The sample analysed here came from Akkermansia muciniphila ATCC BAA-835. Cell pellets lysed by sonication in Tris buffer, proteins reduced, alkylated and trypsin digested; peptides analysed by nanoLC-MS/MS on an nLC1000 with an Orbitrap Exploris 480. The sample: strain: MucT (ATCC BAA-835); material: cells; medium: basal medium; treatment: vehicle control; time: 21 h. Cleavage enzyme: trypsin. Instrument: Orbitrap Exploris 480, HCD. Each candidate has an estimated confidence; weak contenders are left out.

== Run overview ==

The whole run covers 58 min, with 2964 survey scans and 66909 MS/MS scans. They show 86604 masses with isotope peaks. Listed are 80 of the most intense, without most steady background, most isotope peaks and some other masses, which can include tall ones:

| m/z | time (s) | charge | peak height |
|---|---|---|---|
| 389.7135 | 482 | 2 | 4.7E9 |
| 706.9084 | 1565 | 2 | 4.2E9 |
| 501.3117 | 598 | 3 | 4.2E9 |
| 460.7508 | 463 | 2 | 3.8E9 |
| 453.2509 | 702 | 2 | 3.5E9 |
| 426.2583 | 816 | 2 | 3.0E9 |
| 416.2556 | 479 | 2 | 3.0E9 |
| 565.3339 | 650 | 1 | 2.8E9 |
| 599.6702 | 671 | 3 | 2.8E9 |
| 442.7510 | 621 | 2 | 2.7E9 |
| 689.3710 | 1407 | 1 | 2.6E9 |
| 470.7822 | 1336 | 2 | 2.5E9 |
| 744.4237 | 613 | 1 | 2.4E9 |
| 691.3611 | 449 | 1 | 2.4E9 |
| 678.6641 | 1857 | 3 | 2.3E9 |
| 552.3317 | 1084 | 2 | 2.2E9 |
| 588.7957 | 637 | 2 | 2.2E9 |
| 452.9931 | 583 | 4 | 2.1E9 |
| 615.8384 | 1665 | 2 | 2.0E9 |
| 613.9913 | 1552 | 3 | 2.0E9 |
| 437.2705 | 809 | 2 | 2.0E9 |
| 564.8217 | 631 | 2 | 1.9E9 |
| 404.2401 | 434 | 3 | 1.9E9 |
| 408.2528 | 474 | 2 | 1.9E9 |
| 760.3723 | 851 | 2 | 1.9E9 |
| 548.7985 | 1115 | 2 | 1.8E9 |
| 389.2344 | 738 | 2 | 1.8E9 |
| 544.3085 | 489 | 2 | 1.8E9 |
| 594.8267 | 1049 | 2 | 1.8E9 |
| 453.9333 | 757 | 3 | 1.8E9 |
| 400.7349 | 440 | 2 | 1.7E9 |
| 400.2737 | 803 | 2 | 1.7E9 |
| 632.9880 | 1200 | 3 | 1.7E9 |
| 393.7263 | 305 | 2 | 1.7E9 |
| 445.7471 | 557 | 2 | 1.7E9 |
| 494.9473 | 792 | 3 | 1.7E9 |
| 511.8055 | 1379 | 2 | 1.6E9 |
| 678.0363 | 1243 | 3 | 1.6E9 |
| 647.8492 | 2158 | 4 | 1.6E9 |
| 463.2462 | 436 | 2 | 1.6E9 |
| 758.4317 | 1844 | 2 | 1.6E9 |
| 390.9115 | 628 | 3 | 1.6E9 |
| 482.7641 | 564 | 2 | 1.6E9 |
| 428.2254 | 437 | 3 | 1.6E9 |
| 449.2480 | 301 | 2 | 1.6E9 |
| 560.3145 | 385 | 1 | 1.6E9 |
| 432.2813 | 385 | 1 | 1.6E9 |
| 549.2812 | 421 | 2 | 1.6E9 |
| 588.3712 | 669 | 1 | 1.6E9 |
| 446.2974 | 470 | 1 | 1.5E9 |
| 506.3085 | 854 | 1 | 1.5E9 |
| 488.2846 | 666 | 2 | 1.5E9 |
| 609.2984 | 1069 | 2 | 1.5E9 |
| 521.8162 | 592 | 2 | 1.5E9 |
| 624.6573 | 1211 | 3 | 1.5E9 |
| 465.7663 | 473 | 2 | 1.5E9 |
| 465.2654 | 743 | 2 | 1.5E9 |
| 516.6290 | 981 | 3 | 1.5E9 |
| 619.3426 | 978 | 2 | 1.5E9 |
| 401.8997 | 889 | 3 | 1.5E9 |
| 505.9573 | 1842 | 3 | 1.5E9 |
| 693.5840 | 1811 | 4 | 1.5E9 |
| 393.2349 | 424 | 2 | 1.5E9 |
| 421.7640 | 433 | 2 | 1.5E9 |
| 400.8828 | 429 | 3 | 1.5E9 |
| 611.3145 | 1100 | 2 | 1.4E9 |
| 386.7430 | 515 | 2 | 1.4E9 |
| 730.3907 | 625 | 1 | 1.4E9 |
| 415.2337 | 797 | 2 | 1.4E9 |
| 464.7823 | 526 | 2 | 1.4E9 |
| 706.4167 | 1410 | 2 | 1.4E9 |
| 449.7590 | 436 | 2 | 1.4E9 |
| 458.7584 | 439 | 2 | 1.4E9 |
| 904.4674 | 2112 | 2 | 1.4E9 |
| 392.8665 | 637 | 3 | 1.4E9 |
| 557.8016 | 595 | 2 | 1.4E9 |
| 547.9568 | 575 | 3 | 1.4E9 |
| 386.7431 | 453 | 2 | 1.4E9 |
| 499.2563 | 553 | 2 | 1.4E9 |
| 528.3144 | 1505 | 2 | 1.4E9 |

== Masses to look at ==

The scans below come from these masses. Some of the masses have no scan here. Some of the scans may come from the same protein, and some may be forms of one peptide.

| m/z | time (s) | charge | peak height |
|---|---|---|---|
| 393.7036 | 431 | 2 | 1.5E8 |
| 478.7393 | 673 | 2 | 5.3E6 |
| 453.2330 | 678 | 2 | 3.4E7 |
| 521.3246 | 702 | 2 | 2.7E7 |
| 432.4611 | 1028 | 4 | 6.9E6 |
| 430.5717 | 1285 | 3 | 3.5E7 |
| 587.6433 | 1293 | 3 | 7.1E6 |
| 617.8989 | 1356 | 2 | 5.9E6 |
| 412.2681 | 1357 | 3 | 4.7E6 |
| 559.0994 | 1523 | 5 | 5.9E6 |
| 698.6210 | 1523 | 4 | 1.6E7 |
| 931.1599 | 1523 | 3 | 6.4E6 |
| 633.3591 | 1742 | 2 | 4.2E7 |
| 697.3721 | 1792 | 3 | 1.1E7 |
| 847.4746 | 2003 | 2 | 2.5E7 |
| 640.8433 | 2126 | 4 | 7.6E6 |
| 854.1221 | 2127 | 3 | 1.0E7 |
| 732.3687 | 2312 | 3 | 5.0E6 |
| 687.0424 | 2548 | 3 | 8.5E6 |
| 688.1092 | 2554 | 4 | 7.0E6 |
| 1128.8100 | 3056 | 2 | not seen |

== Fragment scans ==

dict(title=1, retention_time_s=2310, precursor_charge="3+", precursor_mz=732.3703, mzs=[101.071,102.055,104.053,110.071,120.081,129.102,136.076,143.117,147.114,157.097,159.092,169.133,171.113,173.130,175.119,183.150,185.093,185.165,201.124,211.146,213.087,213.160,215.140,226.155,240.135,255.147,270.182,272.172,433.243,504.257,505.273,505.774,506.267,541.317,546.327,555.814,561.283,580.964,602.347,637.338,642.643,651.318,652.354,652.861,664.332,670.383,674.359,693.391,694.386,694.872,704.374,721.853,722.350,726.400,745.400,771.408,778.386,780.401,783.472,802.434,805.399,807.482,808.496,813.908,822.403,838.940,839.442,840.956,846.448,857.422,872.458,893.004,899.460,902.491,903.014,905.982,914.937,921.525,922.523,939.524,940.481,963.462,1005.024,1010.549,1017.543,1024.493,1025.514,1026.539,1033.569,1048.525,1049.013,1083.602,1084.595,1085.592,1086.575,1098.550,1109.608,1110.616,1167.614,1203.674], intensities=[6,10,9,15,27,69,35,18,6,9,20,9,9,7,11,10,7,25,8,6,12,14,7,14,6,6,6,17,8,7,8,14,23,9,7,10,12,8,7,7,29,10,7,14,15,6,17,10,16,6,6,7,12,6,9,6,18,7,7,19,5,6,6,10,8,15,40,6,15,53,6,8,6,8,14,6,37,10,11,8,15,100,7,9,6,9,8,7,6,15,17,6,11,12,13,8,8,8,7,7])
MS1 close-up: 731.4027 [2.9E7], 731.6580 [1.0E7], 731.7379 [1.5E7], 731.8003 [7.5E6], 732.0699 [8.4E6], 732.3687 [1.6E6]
Peak annotations: 963.462: y17++ | 129.102: a2 | 857.422: y15++ | 914.937: y16++ | 642.643: y17+++ | 120.081: immonium F | 778.386: y13++ | 664.332: y11++ | 1048.525: y19++ | 722.350: y12++ isotope | 175.119: y1 | 102.055: immonium E | 651.318: y6 | 813.908: y14++ | 1024.493: y9 | 157.097: b2 | 504.257: y5 | 721.853: y12++ | 101.071: immonium Q | 270.182: b3 | 805.399: y14-NH3++
What it could be:
#1 VGLPDSAIDRFPFEFSGGQR | high
From: Oligopeptide/dipeptide ABC transporter, ATPase subunit (Amuc_1851, B2UN54)

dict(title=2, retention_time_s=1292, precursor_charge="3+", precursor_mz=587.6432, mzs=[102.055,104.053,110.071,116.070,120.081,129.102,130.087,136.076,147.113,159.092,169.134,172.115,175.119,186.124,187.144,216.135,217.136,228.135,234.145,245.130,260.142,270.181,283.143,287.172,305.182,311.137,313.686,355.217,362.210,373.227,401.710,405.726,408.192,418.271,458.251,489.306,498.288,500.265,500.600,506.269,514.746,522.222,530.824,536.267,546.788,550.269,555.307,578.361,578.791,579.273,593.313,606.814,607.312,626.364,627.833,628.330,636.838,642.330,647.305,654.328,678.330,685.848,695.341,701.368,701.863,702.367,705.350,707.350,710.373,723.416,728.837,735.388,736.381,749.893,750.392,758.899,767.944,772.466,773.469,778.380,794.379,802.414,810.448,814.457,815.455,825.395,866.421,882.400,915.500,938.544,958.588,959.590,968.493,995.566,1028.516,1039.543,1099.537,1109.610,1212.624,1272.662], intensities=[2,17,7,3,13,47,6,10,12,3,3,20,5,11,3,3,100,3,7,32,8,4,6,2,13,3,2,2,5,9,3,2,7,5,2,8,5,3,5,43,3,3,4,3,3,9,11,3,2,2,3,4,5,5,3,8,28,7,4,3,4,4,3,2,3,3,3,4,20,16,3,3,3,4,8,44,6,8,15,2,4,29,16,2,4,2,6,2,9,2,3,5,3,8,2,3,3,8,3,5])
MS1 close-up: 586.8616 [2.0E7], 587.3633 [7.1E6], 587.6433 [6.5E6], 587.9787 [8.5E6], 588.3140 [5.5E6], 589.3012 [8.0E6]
Peak annotations: 217.136: a2 | 129.102: y1-H2O | 758.899: y14++ | 506.269: y14+++ | 245.130: b2 | 636.838: y12++ | 710.373: y13++ | 104.053: immonium M | 810.448: y8 | 723.416: y7 | 120.081: immonium F | 305.182: y3 | 147.113: y1 | 555.307: y11++ | 186.124: internal-GK | 136.076: immonium Y | 489.306: y5 | 750.392: y14-NH3++ | 1109.610: y11 | 628.330: y12-NH3++ | 995.566: y10 | 234.145: y2 | 110.071: immonium H | 408.192: internal-PFY | 130.087: y1-NH3 | 283.143: internal-FY-CO | 1272.662: y12 | 418.271: y4 | 626.364: y6 | 498.288: y10++ | 362.210: y7++ | 707.350: internal-PFYNGK | 749.893: y14-H2O++ | 702.367: y13-NH3++ isotope | 546.788: y11-NH3++ | 701.863: y13-NH3++ | 216.135: y2-H2O | 627.833: y12-H2O++ | 311.137: internal-FY | 405.726: y8++ | 938.544: y9 | 701.368: y13-H2O++ | 287.172: y3-H2O | 313.686: y6++
What it could be:
#1 MLPFYNGKSPHAIASK | high
From: Sulfatase (Amuc_0565, B2UPC5)

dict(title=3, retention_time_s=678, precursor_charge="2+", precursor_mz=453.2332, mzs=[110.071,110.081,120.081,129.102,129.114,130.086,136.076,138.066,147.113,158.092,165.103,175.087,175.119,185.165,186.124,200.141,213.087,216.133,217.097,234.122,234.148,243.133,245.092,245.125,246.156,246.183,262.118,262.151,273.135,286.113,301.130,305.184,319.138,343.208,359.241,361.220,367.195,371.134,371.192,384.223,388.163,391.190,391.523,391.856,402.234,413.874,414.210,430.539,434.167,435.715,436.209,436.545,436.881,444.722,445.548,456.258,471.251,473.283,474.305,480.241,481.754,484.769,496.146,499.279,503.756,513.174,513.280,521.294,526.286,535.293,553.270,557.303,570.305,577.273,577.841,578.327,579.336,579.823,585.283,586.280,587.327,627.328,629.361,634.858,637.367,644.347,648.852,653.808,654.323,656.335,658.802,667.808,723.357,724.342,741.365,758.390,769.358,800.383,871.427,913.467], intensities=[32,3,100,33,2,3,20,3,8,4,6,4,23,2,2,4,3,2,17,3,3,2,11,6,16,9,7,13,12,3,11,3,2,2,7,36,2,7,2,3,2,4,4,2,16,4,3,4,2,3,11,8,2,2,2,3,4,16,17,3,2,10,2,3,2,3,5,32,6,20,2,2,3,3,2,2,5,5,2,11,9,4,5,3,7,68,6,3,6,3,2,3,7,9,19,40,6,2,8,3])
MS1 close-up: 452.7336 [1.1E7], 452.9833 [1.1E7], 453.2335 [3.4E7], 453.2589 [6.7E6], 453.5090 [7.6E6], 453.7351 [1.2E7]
Peak annotations: 120.081: immonium F | 644.347: y6 | 758.390: y7 | 175.119: y1 | 741.365: y7-NH3 | 473.283: y4 | 246.156: y2 | 301.130: b3-H2O | 245.092: b2-NH3 | 587.327: y5 | 359.241: y3 | 262.118: b2 | 158.092: y1-NH3 | 456.258: y4-NH3 | 234.122: a2 | 286.113: internal-NGN | 129.114: immonium R | 319.138: b3 | 444.722: precursor-NH3++
What it could be:
#1 FNGNNIAR | high
From: Oligopeptide/dipeptide ABC transporter, ATPase subunit (Amuc_1851, B2UN54)
Further peaks fit a co-eluting peptide: HYSGTRKEPDYLVSR, 4+, precursor 452.73. Ions: 262.151: y2 | 361.220: y3 | 388.163: b3 | 474.305: y4 | 637.367: y5

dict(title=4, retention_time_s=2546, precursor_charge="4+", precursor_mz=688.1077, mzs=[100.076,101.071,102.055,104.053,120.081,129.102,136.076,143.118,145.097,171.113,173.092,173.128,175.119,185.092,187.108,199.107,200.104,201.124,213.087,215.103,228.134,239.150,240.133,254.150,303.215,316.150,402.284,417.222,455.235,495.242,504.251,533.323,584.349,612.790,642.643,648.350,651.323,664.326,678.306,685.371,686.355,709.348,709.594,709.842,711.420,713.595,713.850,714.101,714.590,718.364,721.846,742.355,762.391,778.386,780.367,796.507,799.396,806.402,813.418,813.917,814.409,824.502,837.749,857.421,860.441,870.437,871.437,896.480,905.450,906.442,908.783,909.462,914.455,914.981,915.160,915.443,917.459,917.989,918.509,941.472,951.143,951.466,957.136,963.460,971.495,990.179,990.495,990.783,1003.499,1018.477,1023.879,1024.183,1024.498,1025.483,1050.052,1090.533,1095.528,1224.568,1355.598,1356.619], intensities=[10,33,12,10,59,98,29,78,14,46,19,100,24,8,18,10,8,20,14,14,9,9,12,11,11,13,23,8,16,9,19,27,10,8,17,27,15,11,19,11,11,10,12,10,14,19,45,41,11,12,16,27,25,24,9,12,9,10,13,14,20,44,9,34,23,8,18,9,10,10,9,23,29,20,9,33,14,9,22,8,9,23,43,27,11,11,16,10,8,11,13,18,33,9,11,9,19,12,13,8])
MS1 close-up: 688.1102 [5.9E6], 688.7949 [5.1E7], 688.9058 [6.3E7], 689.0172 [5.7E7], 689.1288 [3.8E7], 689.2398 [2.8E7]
Relative to scan 1, this peptide measures about 554.31 Da heavier. The peaks in common include that scan's y9, y11++, y12++, y13++, y14++, y15++, y17++ and y17+++. Shifted by that mass: scan 1's b2 to 711.420 (b7 here), b3 to 824.502 (b8 here).
Peak annotations: 143.118: a2 | 120.081: immonium F | 171.113: b2 | 824.502: b8 | 857.421: y15++ | 1024.498: y9 | 101.071: immonium Q | 963.460: y17++ | 175.119: y1 | 778.386: y13++ | 860.441: y23+++ | 504.251: y5 | 642.643: y17+++ | 721.846: y12++ | 651.323: y6 | 711.420: b7 | 813.917: y14++ | 796.507: a8 | 102.055: immonium E | 664.326: y11++ | 1050.052: b19++ | 780.367: y7 | 417.222: y4
What it could be:
#1 GLLDRVGLPDSAIDRFPFEFSGGQR | high
From: Oligopeptide/dipeptide ABC transporter, ATPase subunit (Amuc_1851, B2UN54)

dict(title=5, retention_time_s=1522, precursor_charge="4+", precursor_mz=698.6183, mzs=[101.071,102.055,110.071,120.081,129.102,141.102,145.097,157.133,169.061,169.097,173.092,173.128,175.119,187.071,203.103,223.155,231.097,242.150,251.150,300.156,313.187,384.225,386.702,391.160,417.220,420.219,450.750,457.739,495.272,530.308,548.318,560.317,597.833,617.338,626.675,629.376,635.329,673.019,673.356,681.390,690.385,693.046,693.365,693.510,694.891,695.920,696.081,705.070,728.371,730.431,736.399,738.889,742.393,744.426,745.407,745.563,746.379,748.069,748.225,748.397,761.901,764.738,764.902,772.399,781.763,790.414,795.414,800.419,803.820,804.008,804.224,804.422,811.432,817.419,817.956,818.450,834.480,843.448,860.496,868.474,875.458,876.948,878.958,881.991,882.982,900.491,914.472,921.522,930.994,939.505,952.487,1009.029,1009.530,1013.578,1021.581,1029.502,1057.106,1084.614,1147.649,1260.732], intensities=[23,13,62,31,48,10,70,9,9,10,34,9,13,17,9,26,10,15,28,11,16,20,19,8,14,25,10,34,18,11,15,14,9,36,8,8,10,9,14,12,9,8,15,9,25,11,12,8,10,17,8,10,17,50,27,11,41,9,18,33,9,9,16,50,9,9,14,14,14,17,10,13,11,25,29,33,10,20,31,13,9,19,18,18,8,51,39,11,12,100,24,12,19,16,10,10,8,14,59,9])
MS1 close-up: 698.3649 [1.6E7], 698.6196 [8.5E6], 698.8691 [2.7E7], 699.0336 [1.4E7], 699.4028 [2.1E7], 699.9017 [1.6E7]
Peak annotations: 939.505: b15++ | 110.071: immonium H | 744.426: b12++ | 746.379: y6 | 914.472: y8 | 617.338: y5 | 457.739: y8++ | 818.450: b13++ isotope | 120.081: immonium F | 817.956: b13++ | 694.891: b11++ | 817.419: y7 | 101.071: immonium Q | 881.991: b14++ | 417.220: y3 | 102.055: immonium E | 175.119: y1 | 930.994: b15-NH3++ | 530.308: y4 | 1029.502: y9 | 728.371: y6-H2O | 629.376: b10++ | 391.160: internal-FQD | 626.675: b15+++
What it could be:
#1 KMRPLRPHIQMVFQDPAESLNQR | high
From: Oligopeptide/dipeptide ABC transporter, ATPase subunit (Amuc_1851, B2UN54)

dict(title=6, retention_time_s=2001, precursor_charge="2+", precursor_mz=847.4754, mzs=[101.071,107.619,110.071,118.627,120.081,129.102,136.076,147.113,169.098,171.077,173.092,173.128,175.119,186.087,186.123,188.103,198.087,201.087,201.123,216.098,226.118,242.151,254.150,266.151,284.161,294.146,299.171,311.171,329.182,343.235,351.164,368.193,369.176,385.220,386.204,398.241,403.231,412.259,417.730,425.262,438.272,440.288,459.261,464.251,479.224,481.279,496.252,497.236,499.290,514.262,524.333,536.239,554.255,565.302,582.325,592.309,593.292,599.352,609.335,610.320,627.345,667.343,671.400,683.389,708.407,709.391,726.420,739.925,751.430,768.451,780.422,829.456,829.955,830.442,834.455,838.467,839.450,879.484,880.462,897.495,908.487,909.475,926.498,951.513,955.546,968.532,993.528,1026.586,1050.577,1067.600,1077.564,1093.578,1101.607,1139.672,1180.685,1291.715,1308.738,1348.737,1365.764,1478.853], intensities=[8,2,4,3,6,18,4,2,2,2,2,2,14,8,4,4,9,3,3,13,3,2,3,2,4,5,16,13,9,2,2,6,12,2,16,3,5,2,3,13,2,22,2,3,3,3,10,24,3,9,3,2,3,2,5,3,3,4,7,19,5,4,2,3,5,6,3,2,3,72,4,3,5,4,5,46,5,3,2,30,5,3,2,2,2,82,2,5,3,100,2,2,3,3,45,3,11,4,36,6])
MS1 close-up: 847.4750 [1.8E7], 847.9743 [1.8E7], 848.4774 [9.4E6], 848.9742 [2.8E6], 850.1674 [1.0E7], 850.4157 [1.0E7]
Peak annotations: 1067.600: y9 | 968.532: y8 | 768.451: y6 | 838.467: precursor-H2O++ | 1180.685: y10 | 1365.764: y12 | 897.495: y7 | 497.236: b5-NH3 | 610.320: b6-NH3 | 386.204: b4 | 299.171: internal-IGQ | 175.119: y1 | 425.262: y3 | 311.171: b3-H2O | 216.098: b2 | 369.176: b4-NH3 | 1308.738: y11 | 496.252: b5-H2O | 514.262: b5 | 329.182: b3 | 198.087: b2-H2O | 186.087: internal-GQ | 101.071: a1 | 609.335: b6-H2O | 120.081: immonium F | 368.193: b4-H2O | 709.391: b7-NH3 | 1478.853: y13 | 908.487: b9-H2O | 627.345: b6 | 708.407: b7-H2O | 599.352: a6 | 1348.737: y12-NH3 | 188.103: a2 | 110.071: immonium H | 780.422: b8-NH3 | 201.087: internal-AE | 201.123: internal-SI | 524.333: y4 | 398.241: internal-GQIV | 751.430: y6-NH3 | 726.420: b7 | 1050.577: y9-NH3 | 683.389: y12++ | 909.475: b9-NH3 | 879.484: y7-H2O | 1291.715: y11-NH3 | 926.498: b9 | 880.462: y7-NH3 | 951.513: y8-NH3 | 671.400: y5 | 242.151: internal-QI | 173.128: internal-SI-CO | 173.092: internal-AE-CO | 739.925: y13++
What it could be:
#1 QSIGQIVAEPFVIHR | high
From: Oligopeptide/dipeptide ABC transporter, ATPase subunit (Amuc_1851, B2UN54)

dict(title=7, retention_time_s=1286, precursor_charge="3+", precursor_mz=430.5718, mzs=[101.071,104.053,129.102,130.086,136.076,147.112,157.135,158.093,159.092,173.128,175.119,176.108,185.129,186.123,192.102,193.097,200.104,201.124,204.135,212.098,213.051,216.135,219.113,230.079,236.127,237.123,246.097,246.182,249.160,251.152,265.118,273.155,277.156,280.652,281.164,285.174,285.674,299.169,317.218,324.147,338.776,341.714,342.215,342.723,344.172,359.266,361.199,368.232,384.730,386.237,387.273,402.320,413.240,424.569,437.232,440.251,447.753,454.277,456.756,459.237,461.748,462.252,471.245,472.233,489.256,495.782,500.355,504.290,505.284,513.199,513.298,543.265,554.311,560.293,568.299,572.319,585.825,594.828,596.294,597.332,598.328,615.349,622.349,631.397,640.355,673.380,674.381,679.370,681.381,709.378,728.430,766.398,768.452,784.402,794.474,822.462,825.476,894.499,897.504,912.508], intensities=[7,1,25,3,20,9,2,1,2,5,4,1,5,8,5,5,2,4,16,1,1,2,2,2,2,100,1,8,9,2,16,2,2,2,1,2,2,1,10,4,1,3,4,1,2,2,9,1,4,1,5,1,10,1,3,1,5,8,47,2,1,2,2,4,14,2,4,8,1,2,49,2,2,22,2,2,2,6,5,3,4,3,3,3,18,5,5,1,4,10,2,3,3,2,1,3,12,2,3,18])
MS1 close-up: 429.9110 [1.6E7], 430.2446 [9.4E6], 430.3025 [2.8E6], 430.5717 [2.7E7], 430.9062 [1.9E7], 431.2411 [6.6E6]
Peak annotations: 237.123: a2 | 513.298: y9++ | 456.756: y8++ | 129.102: y1-H2O | 136.076: immonium Y | 912.508: y8 | 640.355: y5 | 204.135: y2 | 265.118: b2 | 825.476: y7 | 317.218: y3 | 413.240: y7++ | 249.160: internal-YL-CO | 147.112: y1 | 454.277: y4 | 186.123: y2-H2O | 504.290: y9-H2O++ | 594.828: y10++ | 173.128: internal-LS-CO | 447.753: y8-H2O++ | 201.124: internal-LS | 384.730: y6++ | 324.147: internal-WH | 130.086: y1-NH3 | 437.232: internal-WHL | 768.452: y6 | 894.499: y8-H2O | 459.237: internal-SGKW | 277.156: internal-YL | 251.152: internal-HL | 273.155: internal-SGK | 159.092: immonium W | 585.825: y10-H2O++ | 386.237: internal-LSGK | 424.569: precursor-H2O+++
What it could be:
#1 TYLSGKWHLGK | high
From: Sulfatase (Amuc_0565, B2UPC5)
Further peaks fit a co-eluting peptide: SKIQGTLAQWR, 3+, precursor 429.91. Ions: 175.119: y1 | 216.135: b2 | 361.199: y2 | 489.256: y3 | 560.293: y4 | 615.349: b6 | 673.380: y5 | 728.430: b7

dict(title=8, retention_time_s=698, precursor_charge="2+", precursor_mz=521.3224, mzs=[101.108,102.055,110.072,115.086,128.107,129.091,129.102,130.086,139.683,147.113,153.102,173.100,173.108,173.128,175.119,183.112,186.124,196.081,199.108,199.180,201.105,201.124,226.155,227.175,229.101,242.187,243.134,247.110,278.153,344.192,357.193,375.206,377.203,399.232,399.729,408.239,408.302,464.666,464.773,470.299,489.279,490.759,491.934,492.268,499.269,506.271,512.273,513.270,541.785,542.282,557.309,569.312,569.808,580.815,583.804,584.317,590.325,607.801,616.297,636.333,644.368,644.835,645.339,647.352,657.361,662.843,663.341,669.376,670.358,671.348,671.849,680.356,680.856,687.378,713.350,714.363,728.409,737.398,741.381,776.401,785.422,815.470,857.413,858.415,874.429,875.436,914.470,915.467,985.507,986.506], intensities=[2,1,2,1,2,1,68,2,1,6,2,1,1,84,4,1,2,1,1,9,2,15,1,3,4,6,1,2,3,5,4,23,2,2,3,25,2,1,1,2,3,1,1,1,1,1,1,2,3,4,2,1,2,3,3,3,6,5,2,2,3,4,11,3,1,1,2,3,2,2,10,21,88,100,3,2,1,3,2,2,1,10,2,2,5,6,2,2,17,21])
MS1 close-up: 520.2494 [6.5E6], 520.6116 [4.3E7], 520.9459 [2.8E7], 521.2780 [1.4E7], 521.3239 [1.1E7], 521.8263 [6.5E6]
Peak annotations: 687.378: y7 | 408.239: y8++ | 815.470: y8 | 199.180: a2 | 590.325: y6 | 344.192: y7++ | 175.119: y1 | 227.175: b2 | 399.729: y8-NH3++ | 489.279: y5 | 399.232: y8-H2O++ | 101.108: immonium K
What it could be:
#1 LLKPTGGSIR | medium
From: Oligopeptide/dipeptide ABC transporter, ATPase subunit (Amuc_1851, B2UN54), if the peptide is right

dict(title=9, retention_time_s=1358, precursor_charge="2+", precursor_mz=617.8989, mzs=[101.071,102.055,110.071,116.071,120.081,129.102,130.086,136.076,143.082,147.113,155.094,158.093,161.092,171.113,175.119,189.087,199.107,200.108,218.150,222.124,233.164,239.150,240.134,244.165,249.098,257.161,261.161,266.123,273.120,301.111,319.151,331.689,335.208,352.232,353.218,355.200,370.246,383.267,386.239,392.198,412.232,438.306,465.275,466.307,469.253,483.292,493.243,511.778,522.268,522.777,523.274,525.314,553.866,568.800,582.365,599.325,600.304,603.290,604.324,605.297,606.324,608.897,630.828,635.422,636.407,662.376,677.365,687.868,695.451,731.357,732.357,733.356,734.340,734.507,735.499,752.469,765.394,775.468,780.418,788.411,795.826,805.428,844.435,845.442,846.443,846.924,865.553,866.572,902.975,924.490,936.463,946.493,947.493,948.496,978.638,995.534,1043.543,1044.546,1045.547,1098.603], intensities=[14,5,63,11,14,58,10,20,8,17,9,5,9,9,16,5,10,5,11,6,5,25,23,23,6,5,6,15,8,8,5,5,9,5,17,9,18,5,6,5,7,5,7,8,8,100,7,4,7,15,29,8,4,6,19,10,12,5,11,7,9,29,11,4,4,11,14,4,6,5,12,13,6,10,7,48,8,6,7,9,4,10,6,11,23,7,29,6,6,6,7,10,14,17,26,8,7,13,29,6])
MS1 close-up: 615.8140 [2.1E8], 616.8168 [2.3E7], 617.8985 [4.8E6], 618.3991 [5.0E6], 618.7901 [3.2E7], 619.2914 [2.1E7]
Peak annotations: 483.292: y5 | 129.102: y1-H2O | 752.469: y8 | 608.897: precursor-H2O++ | 865.553: y9 | 978.638: y10 | 239.150: b2-H2O | 240.134: b2-NH3 | 582.365: y6 | 370.246: b3 | 353.218: b3-NH3 | 147.113: y1 | 101.071: a1 | 218.150: y2 | 130.086: y1-NH3 | 466.307: b4-NH3 | 386.239: y4 | 695.451: y7 | 257.161: b2 | 383.267: internal-LGIV | 352.232: b3-H2O | 553.866: y11++ | 635.422: b6-H2O | 636.407: b6-NH3
What it could be:
#1 QKLLGIVPPAAK | high
From: Sulfatase (Amuc_0565, B2UPC5)
Further peaks fit a co-eluting peptide: GDQMQALTNMK, 2+, precursor 618.79. Ions: 392.198: y3 | 493.243: y4 | 677.365: y6 | 805.428: y7 | 936.463: y8

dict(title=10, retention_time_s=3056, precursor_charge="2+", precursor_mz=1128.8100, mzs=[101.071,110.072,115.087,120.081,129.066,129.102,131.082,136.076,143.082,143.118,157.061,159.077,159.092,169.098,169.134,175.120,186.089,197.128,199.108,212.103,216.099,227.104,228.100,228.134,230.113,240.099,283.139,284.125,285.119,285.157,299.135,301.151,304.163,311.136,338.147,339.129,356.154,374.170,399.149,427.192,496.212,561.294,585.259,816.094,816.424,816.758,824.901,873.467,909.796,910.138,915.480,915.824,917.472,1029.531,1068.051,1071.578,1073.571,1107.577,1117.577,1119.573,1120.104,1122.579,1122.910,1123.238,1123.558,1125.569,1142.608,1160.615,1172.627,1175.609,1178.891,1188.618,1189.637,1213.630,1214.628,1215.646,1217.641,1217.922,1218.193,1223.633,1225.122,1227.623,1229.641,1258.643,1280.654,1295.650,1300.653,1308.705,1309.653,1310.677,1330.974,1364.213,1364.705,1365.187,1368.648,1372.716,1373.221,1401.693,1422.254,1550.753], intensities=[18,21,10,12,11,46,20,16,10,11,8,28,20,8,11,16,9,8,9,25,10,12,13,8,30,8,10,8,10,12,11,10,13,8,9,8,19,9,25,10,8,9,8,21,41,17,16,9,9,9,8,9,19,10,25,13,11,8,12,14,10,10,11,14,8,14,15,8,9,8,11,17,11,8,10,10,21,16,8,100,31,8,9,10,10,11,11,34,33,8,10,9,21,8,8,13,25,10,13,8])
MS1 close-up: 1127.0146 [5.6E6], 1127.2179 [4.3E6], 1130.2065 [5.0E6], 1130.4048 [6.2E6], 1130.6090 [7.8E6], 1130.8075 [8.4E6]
Peak annotations: no ion series assigned
What it could be: no reliable match

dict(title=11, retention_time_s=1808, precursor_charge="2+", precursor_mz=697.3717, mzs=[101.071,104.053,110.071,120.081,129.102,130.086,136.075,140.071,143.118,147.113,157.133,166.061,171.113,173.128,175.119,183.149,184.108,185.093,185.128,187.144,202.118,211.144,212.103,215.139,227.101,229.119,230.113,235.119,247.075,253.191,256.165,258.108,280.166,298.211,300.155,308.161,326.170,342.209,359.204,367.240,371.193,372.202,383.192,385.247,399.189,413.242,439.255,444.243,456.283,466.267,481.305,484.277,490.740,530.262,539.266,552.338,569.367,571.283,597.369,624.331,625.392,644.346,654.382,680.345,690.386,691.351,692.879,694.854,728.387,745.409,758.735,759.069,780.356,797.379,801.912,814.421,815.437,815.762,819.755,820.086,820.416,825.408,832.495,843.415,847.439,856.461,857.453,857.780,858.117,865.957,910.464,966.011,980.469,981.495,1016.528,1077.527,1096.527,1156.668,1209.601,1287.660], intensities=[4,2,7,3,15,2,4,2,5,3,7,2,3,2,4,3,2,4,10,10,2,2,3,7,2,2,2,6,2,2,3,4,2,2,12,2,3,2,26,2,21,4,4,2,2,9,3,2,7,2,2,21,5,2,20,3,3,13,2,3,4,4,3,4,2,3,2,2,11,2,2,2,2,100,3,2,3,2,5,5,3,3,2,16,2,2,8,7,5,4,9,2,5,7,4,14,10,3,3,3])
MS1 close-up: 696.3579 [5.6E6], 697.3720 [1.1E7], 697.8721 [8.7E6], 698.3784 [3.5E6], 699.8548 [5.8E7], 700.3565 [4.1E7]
Peak annotations: 797.379: y7 | 359.204: y3 | 484.277: b5 | 571.283: y5 | 300.155: internal-LDA | 185.128: b2 | 1096.527: y10 | 413.242: b4 | 910.464: y8 | 456.283: a5 | 981.495: y9 | 157.133: a2 | 175.119: y1 | 1209.601: y11 | 385.247: a4 | 399.189: y7++ | 780.356: y7-NH3 | 466.267: b5-H2O | 298.211: b3
What it could be:
#1 ALLDAIPEPDPSR | high
From: Oligopeptide/dipeptide ABC transporter, ATPase subunit (Amuc_1851, B2UN54)

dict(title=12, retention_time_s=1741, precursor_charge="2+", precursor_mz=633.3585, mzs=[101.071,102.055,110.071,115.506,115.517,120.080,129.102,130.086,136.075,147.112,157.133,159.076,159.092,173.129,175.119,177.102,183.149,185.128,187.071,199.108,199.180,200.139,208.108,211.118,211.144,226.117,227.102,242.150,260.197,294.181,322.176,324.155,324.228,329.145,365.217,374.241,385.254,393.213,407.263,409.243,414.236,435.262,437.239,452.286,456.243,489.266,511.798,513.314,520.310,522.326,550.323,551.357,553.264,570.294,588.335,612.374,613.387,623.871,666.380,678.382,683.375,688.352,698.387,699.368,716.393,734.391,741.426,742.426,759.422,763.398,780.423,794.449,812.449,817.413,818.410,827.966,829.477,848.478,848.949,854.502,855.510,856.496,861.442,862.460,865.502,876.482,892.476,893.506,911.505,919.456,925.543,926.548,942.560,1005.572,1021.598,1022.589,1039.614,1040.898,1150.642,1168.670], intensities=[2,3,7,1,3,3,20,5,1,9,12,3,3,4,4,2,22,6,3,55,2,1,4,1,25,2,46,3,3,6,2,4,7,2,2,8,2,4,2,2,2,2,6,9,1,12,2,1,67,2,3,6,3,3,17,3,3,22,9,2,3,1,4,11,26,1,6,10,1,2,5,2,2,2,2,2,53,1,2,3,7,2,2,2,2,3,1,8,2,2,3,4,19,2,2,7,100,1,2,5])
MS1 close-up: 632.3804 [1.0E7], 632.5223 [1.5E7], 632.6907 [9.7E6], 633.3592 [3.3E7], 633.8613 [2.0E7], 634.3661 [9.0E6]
Peak annotations: 1039.614: y9 | 520.310: y9++ | 199.108: a2 | 829.477: y7 | 227.102: b2 | 716.393: y6 | 211.144: internal-PL | 183.149: internal-PL-CO | 129.102: y1-H2O | 942.560: y8 | 588.335: y5 | 489.266: y4 | 699.368: y6-NH3 | 147.112: y1 | 452.286: internal-PLLQ | 666.380: internal-PLLQVD | 374.241: y3 | 324.228: internal-PLL | 1022.589: y9-NH3 | 551.357: internal-PLLQV | 437.239: b4 | 130.086: y1-NH3 | 324.155: b3 | 698.387: y6-H2O | 550.323: b5 | 102.055: immonium E | 242.150: internal-LQ | 260.197: y2 | 925.543: y8-NH3 | 101.071: immonium Q | 1021.598: y9-H2O | 812.449: y7-NH3 | 329.145: internal-VDN | 409.243: a4 | 511.798: y9-NH3++ | 1150.642: y10-H2O | 522.326: a5 | 678.382: b6 | 892.476: b8 | 456.243: internal-LQVD
What it could be:
#1 PEPLLQVDNLK | high
From: Oligopeptide/dipeptide ABC transporter, ATPase subunit (Amuc_1851, B2UN54)

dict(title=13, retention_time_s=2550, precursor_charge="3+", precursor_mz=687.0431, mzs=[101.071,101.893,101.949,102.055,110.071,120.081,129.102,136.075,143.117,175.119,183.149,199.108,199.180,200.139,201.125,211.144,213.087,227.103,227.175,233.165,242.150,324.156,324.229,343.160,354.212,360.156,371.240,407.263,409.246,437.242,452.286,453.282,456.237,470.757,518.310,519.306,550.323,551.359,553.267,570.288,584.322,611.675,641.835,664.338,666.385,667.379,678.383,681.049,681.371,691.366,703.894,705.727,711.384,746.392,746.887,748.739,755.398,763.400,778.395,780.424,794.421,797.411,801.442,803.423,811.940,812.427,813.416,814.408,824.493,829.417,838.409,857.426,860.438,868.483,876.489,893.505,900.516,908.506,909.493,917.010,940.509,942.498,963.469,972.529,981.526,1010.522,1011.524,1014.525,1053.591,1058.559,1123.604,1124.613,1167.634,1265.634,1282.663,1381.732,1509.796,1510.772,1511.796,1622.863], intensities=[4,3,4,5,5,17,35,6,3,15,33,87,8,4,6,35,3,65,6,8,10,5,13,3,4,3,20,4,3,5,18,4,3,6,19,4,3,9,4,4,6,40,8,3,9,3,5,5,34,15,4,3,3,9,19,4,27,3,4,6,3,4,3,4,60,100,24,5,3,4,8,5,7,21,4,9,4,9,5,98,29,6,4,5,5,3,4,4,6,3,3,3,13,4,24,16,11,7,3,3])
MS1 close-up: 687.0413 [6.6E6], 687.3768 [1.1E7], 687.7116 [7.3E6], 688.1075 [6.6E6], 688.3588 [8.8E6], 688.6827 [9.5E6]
Against scan 12, the neutral mass is about 793.41 Da heavier. Shared peaks include that scan's b2, b3, b4, b5 and b6. Moved by the same mass: that scan's y1 to 940.509 (y7 here), y2 to 1053.591 (y8 here), y3 to 1167.634 (y9 here), y4 to 1282.663 (y10 here), y5 to 1381.732 (y11 here).
Peak annotations: 917.010: y15++ | 199.108: a2 | 227.103: b2 | 811.940: y13++ | 611.675: y15+++ | 211.144: internal-PL | 681.371: y5 | 183.149: internal-PL-CO | 940.509: y7 | 755.398: y12++ | 1282.663: y10 | 868.483: y14++ | 371.240: y3 | 518.310: y4 | 746.887: y12-NH3++ | 452.286: internal-PLLQ | 120.081: immonium F | 1381.732: y11 | 175.119: y1 | 691.366: y11++ | 324.229: internal-PLL | 1167.634: y9 | 1509.796: y12 | 242.150: internal-LQ | 551.359: internal-PLLQV | 666.385: internal-PLLQVD | 746.392: y12-H2O++ | 641.835: y10++ | 199.180: internal-LL-CO | 584.322: y9++ | 136.075: immonium Y | 1053.591: y8 | 470.757: y7++ | 227.175: internal-LL | 437.242: b4 | 678.383: b6 | 972.529: y16-H2O++ | 324.156: b3 | 981.526: y16++ | 102.055: immonium E | 101.071: immonium Q | 803.423: y13-NH3++ | 354.212: y3-NH3 | 1265.634: y10-NH3 | 550.323: b5 | 1622.863: y13 | 409.246: a4 | 343.160: internal-QVD
What it could be:
#1 PEPLLQVDNLKMYFPVR | high
From: Oligopeptide/dipeptide ABC transporter, ATPase subunit (Amuc_1851, B2UN54)

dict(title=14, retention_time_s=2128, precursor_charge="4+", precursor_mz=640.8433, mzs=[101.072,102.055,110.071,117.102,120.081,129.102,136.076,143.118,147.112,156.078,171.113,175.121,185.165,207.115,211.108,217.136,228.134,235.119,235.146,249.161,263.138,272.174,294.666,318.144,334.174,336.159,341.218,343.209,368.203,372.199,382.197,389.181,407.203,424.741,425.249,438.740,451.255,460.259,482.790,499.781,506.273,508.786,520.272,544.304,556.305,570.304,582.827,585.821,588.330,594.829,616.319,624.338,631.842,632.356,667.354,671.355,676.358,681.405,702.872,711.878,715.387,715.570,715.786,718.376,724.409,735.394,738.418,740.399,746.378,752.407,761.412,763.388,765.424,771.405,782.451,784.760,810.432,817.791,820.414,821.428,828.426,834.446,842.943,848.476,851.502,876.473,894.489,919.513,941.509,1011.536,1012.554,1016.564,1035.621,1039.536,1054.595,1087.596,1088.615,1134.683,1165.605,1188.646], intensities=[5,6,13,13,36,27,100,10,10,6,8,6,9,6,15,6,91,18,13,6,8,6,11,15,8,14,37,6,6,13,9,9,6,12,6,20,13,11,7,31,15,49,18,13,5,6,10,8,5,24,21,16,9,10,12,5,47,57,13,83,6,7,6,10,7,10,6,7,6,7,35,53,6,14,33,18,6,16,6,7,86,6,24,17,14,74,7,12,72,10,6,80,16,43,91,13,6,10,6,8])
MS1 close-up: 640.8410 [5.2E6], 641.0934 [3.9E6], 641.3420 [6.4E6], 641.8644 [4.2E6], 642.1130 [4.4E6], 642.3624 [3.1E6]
Peak annotations: 136.076: immonium Y | 711.878: y13++ | 1016.564: y9 | 876.473: b7 | 681.405: y6 | 763.388: b6 | 508.786: y9++ | 676.358: y12++ | 1039.536: b8 | 120.081: immonium F | 761.412: y14++ | 782.451: y7 | 499.781: y9-H2O++ | 594.829: y11++ | 842.943: y15++ | 616.319: b5 | 438.740: b7++ | 520.272: b8++ | 235.119: internal-PH | 848.476: a7 | 110.071: immonium H | 451.255: y8-H2O++ | 1087.596: y10 | 372.199: b3 | 544.304: y10++ | 702.872: y13-H2O++ | 235.146: internal-YV-CO | 919.513: y8 | 667.354: y12-H2O++ | 460.259: y8++ | 143.118: internal-VA-CO | 1011.536: a8 | 735.394: a6 | 382.197: b6++ | 1188.646: y11 | 263.138: internal-YV | 585.821: y11-H2O++ | 334.174: internal-YVA | 171.113: internal-VA | 752.407: y14-H2O++ | 821.428: b14++ | 343.209: y3 | 175.121: y1 | 765.424: y7-NH3 | 407.203: internal-TAPH | 272.174: y2 | 101.072: immonium Q
What it could be:
#1 SRQPFFLYVAYTAPHTPLQAPR | high
From: Sulfatase (Amuc_0565, B2UPC5)
Further peaks fit a co-eluting peptide: VQIIGFGTFATK, 2+, precursor 641.37. Ions: 147.112: y1 | 228.134: b2 | 341.218: b3 | 624.338: y6 | 771.405: y7 | 828.426: y8 | 941.509: y9 | 1054.595: y10

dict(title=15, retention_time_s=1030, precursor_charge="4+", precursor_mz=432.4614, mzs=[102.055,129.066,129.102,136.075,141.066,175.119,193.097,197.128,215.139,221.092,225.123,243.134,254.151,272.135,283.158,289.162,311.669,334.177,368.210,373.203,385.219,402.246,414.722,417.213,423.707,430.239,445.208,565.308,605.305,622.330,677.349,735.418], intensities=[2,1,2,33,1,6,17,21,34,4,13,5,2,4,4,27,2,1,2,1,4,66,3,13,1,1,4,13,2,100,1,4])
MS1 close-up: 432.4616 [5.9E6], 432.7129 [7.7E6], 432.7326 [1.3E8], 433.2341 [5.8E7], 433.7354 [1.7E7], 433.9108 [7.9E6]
Peak annotations: no ion series assigned
What it could be: none found

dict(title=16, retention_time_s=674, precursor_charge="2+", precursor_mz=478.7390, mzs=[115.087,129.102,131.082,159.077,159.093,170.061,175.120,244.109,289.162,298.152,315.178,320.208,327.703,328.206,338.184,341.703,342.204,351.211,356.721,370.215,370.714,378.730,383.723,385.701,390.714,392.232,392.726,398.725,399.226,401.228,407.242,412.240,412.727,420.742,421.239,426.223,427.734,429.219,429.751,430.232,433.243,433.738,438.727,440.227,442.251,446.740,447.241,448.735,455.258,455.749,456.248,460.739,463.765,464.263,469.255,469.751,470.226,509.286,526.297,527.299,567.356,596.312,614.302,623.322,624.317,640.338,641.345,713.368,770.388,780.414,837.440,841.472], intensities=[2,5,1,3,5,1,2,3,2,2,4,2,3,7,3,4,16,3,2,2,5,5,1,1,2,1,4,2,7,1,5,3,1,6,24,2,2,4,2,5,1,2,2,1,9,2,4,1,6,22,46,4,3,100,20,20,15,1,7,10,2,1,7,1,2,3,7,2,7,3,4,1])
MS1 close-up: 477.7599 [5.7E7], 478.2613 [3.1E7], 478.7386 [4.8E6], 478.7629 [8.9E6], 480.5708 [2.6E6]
Peak annotations: 470.226: precursor-NH3++ | 614.302: y6 | 770.388: y8 | 159.093: immonium W | 315.178: a3 | 244.109: b2 | 426.223: y4 | 713.368: y7 | 175.120: y1 | 289.162: y3 | 385.701: y8++
What it could be:
#1 WGVSTHGGR | fairly high
From: Imidazole glycerol phosphate synthase subunit HisF (hisF, B2UQA2)

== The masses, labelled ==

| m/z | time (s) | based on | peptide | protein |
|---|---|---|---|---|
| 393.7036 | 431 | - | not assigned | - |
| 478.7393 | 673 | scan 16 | WGVSTHGGR | hisF |
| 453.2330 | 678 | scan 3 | FNGNNIAR | Oligopeptide/dipeptide ABC transporter, ATPase subunit (B2UN54) |
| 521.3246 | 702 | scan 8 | LLKPTGGSIR (uncertain) | Oligopeptide/dipeptide ABC transporter, ATPase subunit (B2UN54), if the peptide is right |
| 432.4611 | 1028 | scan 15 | not assigned | - |
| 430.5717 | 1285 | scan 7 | TYLSGKWHLGK | Sulfatase (B2UPC5) |
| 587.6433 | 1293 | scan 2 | MLPFYNGKSPHAIASK | Sulfatase (B2UPC5) |
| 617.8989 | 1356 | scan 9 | QKLLGIVPPAAK | Sulfatase (B2UPC5) |
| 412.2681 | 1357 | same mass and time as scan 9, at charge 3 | QKLLGIVPPAAK | Sulfatase (B2UPC5) |
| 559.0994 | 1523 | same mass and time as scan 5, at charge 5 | KMRPLRPHIQMVFQDPAESLNQR | Oligopeptide/dipeptide ABC transporter, ATPase subunit (B2UN54) |
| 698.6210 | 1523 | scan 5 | KMRPLRPHIQMVFQDPAESLNQR | Oligopeptide/dipeptide ABC transporter, ATPase subunit (B2UN54) |
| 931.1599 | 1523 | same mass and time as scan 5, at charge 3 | KMRPLRPHIQMVFQDPAESLNQR | Oligopeptide/dipeptide ABC transporter, ATPase subunit (B2UN54) |
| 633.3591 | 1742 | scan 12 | PEPLLQVDNLK | Oligopeptide/dipeptide ABC transporter, ATPase subunit (B2UN54) |
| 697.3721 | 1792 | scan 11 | ALLDAIPEPDPSR | Oligopeptide/dipeptide ABC transporter, ATPase subunit (B2UN54) |
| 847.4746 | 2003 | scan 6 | QSIGQIVAEPFVIHR | Oligopeptide/dipeptide ABC transporter, ATPase subunit (B2UN54) |
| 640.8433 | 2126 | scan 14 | SRQPFFLYVAYTAPHTPLQAPR | Sulfatase (B2UPC5) |
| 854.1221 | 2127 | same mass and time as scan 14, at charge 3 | SRQPFFLYVAYTAPHTPLQAPR | Sulfatase (B2UPC5) |
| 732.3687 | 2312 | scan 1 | VGLPDSAIDRFPFEFSGGQR | Oligopeptide/dipeptide ABC transporter, ATPase subunit (B2UN54) |
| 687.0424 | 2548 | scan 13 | PEPLLQVDNLKMYFPVR | Oligopeptide/dipeptide ABC transporter, ATPase subunit (B2UN54) |
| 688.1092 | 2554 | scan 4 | GLLDRVGLPDSAIDRFPFEFSGGQR | Oligopeptide/dipeptide ABC transporter, ATPase subunit (B2UN54) |
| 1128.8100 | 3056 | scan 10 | not assigned | - |

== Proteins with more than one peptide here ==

- Scans 1, 3, 4, 5, 6, 11, 12 and 13: 8 peptides of Oligopeptide/dipeptide ABC transporter, ATPase subunit (Amuc_1851, B2UN54). These scans cover residues 2-18, 75-82, 87-124, 137-161 and 254-266 of its 335 residues. Scan 8 may belong here too.
- Scans 2, 7, 9 and 14: 4 peptides of Sulfatase (Amuc_0565, B2UPC5). These scans cover residues 133-143, 212-233, 239-254 and 259-270 of its 542 residues.